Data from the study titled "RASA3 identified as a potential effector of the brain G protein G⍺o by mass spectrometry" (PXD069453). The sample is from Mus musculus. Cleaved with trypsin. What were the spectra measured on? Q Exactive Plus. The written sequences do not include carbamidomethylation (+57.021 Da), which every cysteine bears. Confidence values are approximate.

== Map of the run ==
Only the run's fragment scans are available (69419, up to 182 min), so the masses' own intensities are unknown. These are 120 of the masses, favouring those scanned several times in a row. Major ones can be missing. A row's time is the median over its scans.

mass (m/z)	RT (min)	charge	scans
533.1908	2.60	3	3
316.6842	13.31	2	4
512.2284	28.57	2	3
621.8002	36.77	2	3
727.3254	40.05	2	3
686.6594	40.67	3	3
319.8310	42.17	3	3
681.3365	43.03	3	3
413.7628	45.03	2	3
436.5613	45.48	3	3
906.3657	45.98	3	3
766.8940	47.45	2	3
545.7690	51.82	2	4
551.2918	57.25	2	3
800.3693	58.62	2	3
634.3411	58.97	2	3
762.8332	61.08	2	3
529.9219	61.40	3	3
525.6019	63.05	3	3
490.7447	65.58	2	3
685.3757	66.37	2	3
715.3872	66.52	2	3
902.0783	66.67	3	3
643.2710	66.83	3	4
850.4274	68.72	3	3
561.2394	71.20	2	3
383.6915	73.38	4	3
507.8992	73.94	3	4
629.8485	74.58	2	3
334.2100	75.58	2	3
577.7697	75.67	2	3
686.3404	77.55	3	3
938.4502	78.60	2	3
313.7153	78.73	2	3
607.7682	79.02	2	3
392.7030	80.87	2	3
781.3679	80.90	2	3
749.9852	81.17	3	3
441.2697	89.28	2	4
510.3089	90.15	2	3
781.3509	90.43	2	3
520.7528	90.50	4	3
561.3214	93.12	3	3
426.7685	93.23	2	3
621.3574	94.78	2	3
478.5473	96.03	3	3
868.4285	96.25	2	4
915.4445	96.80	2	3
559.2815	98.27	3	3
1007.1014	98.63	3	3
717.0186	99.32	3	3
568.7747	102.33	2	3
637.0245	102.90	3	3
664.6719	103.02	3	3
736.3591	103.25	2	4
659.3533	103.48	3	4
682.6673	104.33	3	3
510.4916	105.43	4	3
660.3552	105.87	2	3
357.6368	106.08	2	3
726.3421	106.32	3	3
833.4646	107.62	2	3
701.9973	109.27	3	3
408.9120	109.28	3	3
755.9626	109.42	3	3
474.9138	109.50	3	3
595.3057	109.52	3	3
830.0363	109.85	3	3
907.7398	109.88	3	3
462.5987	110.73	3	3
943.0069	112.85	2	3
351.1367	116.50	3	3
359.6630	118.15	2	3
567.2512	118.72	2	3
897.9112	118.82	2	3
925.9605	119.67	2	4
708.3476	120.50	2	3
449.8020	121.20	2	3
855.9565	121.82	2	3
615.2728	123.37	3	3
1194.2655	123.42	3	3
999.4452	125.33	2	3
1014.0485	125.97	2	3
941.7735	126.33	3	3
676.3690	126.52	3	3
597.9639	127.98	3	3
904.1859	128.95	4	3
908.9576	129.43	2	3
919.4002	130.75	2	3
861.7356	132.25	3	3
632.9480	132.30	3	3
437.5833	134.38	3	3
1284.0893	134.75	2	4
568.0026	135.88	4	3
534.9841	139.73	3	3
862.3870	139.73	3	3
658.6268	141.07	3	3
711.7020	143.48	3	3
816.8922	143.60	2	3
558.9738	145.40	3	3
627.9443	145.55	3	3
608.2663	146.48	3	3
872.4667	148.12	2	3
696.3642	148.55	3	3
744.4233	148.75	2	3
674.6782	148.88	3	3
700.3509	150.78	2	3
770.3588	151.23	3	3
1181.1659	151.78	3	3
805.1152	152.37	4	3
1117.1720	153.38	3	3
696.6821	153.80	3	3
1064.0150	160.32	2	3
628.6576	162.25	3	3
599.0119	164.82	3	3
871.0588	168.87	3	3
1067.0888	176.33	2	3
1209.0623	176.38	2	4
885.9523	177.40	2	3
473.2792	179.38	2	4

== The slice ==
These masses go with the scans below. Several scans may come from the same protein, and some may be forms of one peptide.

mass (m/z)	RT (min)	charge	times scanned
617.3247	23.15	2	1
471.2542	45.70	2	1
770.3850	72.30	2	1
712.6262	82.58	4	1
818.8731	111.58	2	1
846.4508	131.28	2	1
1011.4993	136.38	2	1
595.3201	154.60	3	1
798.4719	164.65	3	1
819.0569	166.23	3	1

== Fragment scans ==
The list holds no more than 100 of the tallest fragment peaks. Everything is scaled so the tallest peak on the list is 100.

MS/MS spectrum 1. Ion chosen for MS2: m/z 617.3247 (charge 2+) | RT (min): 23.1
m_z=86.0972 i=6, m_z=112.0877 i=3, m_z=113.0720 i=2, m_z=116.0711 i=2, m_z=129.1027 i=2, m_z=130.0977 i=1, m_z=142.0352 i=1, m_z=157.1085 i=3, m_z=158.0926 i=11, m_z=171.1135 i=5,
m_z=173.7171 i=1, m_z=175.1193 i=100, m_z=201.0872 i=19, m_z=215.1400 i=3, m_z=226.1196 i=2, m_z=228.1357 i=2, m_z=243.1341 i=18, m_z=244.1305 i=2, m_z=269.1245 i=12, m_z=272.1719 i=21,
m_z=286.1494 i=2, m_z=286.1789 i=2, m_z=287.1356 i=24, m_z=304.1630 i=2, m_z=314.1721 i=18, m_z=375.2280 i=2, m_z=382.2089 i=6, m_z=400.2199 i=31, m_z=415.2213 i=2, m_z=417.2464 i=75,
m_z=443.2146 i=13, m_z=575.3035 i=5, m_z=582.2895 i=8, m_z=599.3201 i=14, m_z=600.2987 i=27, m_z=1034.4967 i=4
Candidates: not identified

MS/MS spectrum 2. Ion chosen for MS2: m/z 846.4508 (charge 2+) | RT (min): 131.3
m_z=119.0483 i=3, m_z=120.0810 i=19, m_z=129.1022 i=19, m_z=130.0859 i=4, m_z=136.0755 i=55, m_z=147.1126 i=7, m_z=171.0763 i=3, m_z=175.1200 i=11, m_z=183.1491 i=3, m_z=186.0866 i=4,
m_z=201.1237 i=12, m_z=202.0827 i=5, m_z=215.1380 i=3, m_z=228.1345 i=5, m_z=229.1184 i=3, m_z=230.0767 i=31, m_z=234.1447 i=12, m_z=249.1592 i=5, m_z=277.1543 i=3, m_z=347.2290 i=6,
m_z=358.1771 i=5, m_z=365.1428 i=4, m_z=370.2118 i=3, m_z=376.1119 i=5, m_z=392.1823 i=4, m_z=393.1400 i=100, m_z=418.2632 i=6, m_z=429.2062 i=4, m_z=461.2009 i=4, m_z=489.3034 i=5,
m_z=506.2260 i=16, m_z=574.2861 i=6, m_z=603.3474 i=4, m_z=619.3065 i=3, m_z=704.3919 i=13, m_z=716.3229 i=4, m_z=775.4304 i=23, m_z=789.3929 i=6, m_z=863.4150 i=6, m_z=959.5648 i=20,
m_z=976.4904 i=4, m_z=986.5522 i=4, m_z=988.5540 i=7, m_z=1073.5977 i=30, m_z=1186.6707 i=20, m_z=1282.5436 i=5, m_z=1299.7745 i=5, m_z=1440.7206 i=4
Candidates:
* NDYLLNLAATNAAISK - 99%
Matched peaks:
* 129.1022 = y1-18
* 130.0859 = y1-17
* 136.0755 = Imm-Y
* 147.1126 = y1
* 186.0866 = NA internal
* 201.1237 = IS internal
* 202.0827 = a2
* 228.1345 = LN internal
* 230.0767 = b2
* 234.1447 = y2
* 249.1592 = YL-28 internal
* 277.1543 = YL internal
* 347.2290 = y3
* 365.1428 = a3
* 376.1119 = b3-17
* 392.1823 = DYL internal
* 393.1400 = b3
* 418.2632 = y4
* 489.3034 = y5
* 506.2260 = b4
* 603.3474 = y6
* 619.3065 = b5
* 704.3919 = y7
* 716.3229 = b6-17
* 775.4304 = y8
* 959.5648 = y10
* 1073.5977 = y11
* 1186.6707 = y12
* 1299.7745 = y13

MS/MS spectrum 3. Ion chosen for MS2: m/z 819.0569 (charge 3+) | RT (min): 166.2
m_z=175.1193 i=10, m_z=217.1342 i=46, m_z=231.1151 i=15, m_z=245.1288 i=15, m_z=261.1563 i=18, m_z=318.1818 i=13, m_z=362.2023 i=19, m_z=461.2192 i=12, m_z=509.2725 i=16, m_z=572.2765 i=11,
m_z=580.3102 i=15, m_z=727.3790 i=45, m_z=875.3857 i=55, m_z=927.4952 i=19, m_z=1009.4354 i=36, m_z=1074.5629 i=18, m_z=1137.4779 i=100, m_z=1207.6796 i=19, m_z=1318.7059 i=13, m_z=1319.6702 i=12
Candidates:
* RQDATSSEFDPFFSLFAFTNK - 99%
Matched peaks:
* 217.1342 = PF-28 internal
* 245.1288 = PF internal
* 261.1563 = y2
* 362.2023 = y3
* 509.2725 = y4
* 572.2765 = b5
* 580.3102 = y5
* 727.3790 = y6
* 875.3857 = b8
* 927.4952 = y8
* 1074.5629 = y9
* 1137.4779 = b10

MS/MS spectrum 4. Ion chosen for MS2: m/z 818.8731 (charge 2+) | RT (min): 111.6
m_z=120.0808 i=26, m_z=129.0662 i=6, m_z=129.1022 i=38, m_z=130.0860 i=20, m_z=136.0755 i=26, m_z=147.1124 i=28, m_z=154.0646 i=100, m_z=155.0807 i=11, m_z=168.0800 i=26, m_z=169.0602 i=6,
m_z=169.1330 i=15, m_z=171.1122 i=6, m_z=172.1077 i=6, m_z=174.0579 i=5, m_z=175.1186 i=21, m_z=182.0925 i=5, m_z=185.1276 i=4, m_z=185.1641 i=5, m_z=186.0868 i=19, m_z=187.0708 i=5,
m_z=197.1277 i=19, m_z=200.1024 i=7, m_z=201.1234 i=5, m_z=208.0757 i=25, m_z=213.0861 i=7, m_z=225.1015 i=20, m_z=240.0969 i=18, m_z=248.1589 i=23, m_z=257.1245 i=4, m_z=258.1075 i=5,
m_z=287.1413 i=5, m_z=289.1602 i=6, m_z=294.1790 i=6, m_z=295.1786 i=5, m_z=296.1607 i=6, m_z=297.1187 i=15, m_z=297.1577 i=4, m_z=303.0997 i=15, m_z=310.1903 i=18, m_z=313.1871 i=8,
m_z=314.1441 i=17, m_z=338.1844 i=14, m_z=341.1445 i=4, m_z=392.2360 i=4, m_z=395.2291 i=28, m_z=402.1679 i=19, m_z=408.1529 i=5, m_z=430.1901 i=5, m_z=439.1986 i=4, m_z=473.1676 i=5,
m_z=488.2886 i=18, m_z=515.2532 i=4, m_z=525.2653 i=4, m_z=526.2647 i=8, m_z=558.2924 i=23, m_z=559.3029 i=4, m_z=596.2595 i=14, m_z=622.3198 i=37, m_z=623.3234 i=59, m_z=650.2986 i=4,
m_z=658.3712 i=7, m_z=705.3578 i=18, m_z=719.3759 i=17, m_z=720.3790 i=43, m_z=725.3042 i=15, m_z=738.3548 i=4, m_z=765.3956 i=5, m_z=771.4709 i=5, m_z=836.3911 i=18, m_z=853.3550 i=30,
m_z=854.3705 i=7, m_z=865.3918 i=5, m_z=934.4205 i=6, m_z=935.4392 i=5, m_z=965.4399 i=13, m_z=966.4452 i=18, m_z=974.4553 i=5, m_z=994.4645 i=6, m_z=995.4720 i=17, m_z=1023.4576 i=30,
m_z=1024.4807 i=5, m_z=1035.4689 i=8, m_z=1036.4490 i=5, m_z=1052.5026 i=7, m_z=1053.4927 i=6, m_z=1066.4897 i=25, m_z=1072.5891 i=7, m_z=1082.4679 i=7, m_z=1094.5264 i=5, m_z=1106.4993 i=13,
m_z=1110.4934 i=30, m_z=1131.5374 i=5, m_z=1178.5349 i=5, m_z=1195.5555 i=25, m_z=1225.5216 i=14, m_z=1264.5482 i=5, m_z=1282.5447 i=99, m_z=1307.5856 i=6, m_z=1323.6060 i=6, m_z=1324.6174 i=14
Candidates:
* ANQQETEMFYFTK - 99%
Matched peaks:
* 120.0808 = Imm-F
* 129.1022 = y1-18
* 130.0860 = y1-17
* 136.0755 = Imm-Y
* 147.1124 = y1
* 168.0800 = b2-18
* 169.0602 = b2-17
* 186.0868 = b2
* 248.1589 = y2
* 297.1187 = b3-17
* 314.1441 = b3
* 395.2291 = y3
* 558.2924 = y4
* 705.3578 = y5
* 836.3911 = y6
* 965.4399 = y7
* 1066.4897 = y8
* 1323.6060 = y10

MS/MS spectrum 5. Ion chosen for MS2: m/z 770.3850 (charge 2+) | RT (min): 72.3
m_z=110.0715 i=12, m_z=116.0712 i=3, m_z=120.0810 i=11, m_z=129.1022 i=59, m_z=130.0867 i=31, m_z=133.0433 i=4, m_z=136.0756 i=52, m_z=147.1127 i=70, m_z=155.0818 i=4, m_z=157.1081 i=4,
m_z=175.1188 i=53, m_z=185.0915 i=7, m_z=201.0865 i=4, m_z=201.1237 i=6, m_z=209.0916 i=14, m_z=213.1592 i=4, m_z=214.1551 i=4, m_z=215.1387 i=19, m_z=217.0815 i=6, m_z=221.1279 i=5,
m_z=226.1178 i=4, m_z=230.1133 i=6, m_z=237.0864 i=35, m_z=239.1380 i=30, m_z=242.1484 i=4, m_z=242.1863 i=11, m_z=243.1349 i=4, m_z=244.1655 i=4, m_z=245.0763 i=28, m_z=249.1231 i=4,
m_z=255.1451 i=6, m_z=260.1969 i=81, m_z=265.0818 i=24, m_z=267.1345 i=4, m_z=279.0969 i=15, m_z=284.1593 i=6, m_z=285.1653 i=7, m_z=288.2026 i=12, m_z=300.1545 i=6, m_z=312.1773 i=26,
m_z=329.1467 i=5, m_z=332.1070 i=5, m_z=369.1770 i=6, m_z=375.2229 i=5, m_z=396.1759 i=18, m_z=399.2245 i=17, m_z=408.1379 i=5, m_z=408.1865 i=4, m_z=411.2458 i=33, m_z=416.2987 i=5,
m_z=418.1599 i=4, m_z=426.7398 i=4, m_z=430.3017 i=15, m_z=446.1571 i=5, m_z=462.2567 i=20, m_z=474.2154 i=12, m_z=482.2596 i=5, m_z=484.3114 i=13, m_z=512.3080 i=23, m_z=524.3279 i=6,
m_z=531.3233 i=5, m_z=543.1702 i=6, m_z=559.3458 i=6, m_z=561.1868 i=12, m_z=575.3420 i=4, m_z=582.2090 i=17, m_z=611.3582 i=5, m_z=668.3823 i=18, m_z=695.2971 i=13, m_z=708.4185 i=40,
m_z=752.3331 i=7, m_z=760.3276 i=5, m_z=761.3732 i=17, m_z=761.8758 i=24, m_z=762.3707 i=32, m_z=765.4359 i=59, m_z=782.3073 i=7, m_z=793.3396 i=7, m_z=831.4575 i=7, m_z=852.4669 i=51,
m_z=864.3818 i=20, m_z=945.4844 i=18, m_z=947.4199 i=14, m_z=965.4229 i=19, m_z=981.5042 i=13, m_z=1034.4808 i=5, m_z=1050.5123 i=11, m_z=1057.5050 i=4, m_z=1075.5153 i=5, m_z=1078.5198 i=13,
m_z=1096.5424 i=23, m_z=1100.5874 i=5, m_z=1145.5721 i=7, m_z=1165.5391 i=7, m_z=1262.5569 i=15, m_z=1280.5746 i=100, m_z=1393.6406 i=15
Candidates:
* QRDYETATLSDIK - 99%
Matched peaks:
* 129.1022 = y1-18
* 130.0867 = y1-17
* 136.0756 = Imm-Y
* 147.1127 = y1
* 242.1863 = y2-18
* 260.1969 = y2
* 285.1653 = b2
* 375.2229 = y3
* 408.1379 = DYE internal
* 462.2567 = y4
* 474.2154 = b8-18(2+)
* 575.3420 = y5
* 761.3732 = precursor-18(2+)
* 761.8758 = precursor-17(2+)
* 762.3707 = precursor-17(2+) iso1
* 793.3396 = b6
* 831.4575 = y8-17
* 864.3818 = b7
* 947.4199 = b8-18
* 965.4229 = b8
* 1050.5123 = a9
* 1078.5198 = b9
* 1165.5391 = b10
* 1262.5569 = b11-18
* 1280.5746 = b11
* 1393.6406 = b12

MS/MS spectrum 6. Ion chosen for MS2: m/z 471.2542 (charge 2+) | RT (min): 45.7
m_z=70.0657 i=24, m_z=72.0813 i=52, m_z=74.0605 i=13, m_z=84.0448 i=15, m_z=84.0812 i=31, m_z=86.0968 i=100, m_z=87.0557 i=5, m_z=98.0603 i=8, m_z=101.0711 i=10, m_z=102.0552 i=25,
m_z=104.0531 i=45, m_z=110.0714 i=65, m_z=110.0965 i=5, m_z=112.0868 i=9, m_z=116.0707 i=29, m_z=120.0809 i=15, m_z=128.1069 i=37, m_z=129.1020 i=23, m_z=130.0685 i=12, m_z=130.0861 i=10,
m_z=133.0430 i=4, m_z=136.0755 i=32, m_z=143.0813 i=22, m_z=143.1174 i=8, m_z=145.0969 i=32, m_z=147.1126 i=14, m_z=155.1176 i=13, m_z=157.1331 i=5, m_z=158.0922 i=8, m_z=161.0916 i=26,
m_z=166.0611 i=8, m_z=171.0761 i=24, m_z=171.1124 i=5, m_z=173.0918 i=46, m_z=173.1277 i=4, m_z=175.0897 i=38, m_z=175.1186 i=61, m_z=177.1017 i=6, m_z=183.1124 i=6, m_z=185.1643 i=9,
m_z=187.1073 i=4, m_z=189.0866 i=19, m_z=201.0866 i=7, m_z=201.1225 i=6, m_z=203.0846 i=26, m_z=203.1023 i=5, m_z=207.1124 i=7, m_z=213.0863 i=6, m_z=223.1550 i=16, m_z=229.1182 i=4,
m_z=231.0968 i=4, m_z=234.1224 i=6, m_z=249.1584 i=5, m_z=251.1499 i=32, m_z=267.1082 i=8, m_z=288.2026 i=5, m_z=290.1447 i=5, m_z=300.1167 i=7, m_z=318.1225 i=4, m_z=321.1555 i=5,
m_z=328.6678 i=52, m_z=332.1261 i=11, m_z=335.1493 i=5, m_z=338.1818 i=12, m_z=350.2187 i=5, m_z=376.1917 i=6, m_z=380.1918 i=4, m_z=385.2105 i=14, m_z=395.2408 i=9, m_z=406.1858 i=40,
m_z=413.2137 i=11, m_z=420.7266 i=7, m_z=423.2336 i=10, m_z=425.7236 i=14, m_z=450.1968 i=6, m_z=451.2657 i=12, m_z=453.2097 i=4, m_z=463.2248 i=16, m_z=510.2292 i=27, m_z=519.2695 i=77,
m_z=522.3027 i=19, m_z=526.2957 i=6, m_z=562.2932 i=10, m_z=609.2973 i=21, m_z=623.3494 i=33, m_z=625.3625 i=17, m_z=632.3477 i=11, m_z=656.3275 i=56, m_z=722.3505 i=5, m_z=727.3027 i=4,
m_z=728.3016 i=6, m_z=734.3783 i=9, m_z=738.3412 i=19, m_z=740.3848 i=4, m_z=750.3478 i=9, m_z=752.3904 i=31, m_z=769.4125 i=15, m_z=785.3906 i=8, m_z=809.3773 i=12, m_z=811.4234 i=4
Candidates:
* TALHLACR - 99%
Matched peaks:
* 74.0605 = a1
* 86.0968 = Imm-L/I
* 110.0714 = Imm-H
* 112.0868 = Imm-R-17
* 133.0430 = Imm-C(cam)
* 145.0969 = a2
* 158.0922 = y1-17
* 173.0918 = b2
* 175.1186 = y1
* 318.1225 = y2-17
* 328.6678 = y5(2+)
* 335.1493 = y2
* 385.2105 = y6(2+)
* 395.2408 = a4
* 406.1858 = y3
* 420.7266 = y7(2+)
* 423.2336 = b4
* 519.2695 = y4
* 656.3275 = y5
* 752.3904 = y6-17
* 769.4125 = y6
Another precursor seems to contribute: MAEVGYDR (2+), giving b2 203.0846, y2 290.1447, b3 332.1261, y3 453.2097, y4 510.2292, y5 609.2973, y6 738.3412, y7 809.3773

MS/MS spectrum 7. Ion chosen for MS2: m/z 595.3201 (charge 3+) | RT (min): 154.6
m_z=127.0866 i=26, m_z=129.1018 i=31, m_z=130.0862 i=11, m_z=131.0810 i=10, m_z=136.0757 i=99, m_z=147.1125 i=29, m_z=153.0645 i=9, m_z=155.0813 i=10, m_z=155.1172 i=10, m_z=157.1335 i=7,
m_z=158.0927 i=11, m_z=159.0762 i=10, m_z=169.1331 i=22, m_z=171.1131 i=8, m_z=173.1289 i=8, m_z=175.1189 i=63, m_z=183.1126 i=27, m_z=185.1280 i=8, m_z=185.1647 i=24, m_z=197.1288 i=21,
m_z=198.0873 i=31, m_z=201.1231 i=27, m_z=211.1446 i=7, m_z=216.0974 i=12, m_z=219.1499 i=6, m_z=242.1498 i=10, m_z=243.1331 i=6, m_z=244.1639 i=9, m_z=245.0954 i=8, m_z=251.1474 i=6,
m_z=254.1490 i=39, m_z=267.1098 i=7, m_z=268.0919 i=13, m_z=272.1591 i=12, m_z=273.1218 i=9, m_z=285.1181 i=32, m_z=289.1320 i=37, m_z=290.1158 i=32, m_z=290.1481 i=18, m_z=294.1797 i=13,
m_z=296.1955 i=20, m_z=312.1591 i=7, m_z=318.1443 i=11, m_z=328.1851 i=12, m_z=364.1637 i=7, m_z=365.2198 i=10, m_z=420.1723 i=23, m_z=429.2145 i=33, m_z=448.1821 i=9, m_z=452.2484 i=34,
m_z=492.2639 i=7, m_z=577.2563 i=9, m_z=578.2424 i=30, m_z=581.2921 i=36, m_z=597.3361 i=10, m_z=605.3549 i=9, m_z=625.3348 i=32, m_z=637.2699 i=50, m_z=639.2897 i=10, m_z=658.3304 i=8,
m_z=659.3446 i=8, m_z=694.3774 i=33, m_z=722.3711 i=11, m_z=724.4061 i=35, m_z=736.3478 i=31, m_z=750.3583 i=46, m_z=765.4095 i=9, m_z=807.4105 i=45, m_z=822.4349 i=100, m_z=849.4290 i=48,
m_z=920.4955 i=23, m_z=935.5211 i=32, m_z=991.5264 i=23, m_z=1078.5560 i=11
Candidates:
* IPHECLVIGALESAFK - 99%
Matched peaks:
* 129.1018 = y1-18
* 130.0862 = y1-17
* 147.1125 = y1
* 183.1126 = y3(2+)
* 211.1446 = b2
* 242.1498 = IGA internal
* 294.1797 = y2
* 364.1637 = PHE internal
* 365.2198 = y3
* 452.2484 = y4
* 581.2921 = y5
* 637.2699 = b5
* 694.3774 = y6
* 736.3478 = PHECLV internal
* 750.3583 = b6
* 765.4095 = y7
* 822.4349 = y8
* 849.4290 = b7
* 935.5211 = y9

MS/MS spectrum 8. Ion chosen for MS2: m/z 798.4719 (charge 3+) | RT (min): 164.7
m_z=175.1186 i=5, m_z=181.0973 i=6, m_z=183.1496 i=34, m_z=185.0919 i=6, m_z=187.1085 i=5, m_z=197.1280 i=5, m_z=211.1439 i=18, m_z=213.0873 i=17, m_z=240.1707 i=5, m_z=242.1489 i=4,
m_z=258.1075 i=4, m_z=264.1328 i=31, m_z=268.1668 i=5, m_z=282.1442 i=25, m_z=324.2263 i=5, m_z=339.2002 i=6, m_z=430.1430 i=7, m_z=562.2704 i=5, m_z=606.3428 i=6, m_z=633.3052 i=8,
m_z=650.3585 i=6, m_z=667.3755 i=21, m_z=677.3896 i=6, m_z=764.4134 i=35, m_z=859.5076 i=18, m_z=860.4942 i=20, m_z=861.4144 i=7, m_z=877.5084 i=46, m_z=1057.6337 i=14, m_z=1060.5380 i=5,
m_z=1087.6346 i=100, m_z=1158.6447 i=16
Candidates: unassigned

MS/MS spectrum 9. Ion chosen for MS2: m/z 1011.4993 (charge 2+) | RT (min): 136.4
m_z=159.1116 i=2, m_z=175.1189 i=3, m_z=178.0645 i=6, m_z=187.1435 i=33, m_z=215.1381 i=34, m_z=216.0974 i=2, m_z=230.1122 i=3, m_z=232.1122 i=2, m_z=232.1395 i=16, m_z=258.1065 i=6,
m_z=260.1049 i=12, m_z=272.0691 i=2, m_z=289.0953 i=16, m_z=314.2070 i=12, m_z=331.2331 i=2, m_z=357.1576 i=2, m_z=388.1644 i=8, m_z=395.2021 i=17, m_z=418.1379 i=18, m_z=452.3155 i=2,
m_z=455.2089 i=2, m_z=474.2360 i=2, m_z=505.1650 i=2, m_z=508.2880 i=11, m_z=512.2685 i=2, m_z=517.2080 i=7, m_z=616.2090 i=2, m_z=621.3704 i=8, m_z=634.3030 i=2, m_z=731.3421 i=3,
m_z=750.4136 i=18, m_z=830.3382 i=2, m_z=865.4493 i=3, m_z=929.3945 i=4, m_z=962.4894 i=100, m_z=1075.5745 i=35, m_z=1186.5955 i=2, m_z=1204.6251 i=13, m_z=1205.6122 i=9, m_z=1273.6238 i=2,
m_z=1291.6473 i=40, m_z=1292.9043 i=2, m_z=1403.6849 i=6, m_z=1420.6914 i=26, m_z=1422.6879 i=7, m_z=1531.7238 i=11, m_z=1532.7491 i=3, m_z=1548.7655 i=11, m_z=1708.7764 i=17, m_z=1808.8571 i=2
Candidates:
* TIVCQESELPDELLYGR - 99%
Matched peaks:
* 175.1189 = y1
* 187.1435 = a2
* 215.1381 = b2
* 230.1122 = QE-28 internal
* 232.1122 = VC-28 internal
* 232.1395 = y2
* 258.1065 = QE internal
* 260.1049 = VC internal
* 289.0953 = CQ internal
* 314.2070 = b3
* 388.1644 = VCQ internal
* 395.2021 = y3
* 418.1379 = CQE internal
* 455.2089 = ELPD internal
* 474.2360 = b4
* 508.2880 = y4
* 517.2080 = VCQE internal
* 621.3704 = y5
* 731.3421 = b6
* 750.4136 = y6
* 865.4493 = y7
* 929.3945 = b8-18
* 962.4894 = y8
* 1075.5745 = y9
* 1186.5955 = y10-18
* 1204.6251 = y10
* 1291.6473 = y11
* 1420.6914 = y12
* 1531.7238 = y13-17
* 1548.7655 = y13
* 1708.7764 = y14

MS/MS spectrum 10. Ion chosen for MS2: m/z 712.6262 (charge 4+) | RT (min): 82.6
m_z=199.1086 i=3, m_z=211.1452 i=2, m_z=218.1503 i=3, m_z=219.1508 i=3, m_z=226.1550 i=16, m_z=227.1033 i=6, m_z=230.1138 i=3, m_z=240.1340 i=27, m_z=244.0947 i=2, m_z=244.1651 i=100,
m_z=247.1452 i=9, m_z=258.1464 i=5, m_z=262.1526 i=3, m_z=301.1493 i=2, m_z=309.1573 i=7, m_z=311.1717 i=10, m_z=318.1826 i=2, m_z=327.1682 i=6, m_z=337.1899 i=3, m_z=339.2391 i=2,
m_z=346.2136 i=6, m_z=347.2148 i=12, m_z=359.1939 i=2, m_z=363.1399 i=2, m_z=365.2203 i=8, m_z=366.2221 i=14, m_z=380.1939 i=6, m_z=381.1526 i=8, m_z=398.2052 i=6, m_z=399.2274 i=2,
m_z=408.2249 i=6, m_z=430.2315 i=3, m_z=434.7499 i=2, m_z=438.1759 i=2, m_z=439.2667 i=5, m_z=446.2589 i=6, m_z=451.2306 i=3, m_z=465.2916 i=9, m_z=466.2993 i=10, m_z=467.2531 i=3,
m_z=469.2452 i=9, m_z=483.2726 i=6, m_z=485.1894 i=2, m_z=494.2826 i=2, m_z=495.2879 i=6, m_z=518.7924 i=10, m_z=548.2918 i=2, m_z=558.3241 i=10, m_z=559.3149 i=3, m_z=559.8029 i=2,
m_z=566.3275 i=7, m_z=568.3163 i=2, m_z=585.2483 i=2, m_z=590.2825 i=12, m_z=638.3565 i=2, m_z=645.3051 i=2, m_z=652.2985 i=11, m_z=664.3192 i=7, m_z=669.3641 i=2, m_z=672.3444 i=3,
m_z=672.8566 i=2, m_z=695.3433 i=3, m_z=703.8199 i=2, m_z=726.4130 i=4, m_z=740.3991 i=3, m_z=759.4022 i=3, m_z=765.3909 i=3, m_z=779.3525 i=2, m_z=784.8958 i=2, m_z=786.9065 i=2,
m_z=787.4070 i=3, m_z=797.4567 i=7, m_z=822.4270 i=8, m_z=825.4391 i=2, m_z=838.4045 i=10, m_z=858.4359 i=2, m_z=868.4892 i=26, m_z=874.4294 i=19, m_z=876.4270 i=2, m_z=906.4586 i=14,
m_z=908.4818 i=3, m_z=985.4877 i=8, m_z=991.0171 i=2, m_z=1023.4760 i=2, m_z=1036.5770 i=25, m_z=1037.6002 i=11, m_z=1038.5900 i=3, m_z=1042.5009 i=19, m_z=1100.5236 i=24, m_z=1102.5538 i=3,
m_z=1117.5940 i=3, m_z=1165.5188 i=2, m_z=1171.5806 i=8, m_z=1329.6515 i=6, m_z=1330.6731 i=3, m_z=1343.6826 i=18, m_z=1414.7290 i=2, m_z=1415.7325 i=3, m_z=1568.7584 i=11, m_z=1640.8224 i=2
Candidates:
* KETAKPAAAPAPAASAAPEPLKDSAFDPK - 99%
Matched peaks:
* 199.1086 = PE-28 internal
* 211.1452 = PL internal
* 226.1550 = y2-18
* 227.1033 = PE internal
* 230.1138 = AAS internal
* 240.1340 = b2-18
* 244.1651 = y2
* 258.1464 = b2
* 301.1493 = AASA internal
* 311.1717 = PAAA internal
* 327.1682 = PAAS internal
* 339.2391 = PLK internal
* 359.1939 = b3
* 398.2052 = PAASA internal
* 399.2274 = b8(2+)
* 408.2249 = PAAAP internal
* 430.2315 = b4
* 434.7499 = b9(2+)
* 483.2726 = b10(2+)
* 518.7924 = b11(2+)
* 558.3241 = b5
* 638.3565 = b14(2+)
* 664.3192 = y6
* 672.3444 = y12(2+)
* 672.8566 = b15-18(2+)
* 726.4130 = b7
* 779.3525 = y7
* 786.9065 = y15(2+)
* 787.4070 = y15(2+) iso1
* 797.4567 = b8
* 822.4270 = y16(2+)
* 868.4892 = b9
* 906.4586 = y18(2+)
* 1036.5770 = b11
* 1117.5940 = y10
* 1343.6826 = y12
* 1414.7290 = y13
* 1415.7325 = y13 iso1

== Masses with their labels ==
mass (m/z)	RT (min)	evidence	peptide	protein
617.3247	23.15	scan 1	no label	-
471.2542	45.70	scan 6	TALHLACR	Agap1 (or a close relative)
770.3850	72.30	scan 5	QRDYETATLSDIK	Actn4
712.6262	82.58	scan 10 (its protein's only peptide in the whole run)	KETAKPAAAPAPAASAAPEPLKDSAFDPK	Myl4 (rests on one peptide)
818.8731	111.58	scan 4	ANQQETEMFYFTK	Srgap3
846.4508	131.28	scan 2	NDYLLNLAATNAAISK	Srgap3
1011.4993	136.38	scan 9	TIVCQESELPDELLYGR	Lancl2
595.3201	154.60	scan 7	IPHECLVIGALESAFK	Ppm1h
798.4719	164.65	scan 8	no label	-
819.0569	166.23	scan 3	RQDATSSEFDPFFSLFAFTNK	Elp2

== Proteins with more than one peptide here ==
- Scans 2 and 4: 2 peptides of SLIT-ROBO Rho GTPase-activating protein 3 (Srgap3, Q812A2). These scans cover residues 241-256 and 430-442 of its 1099 residues.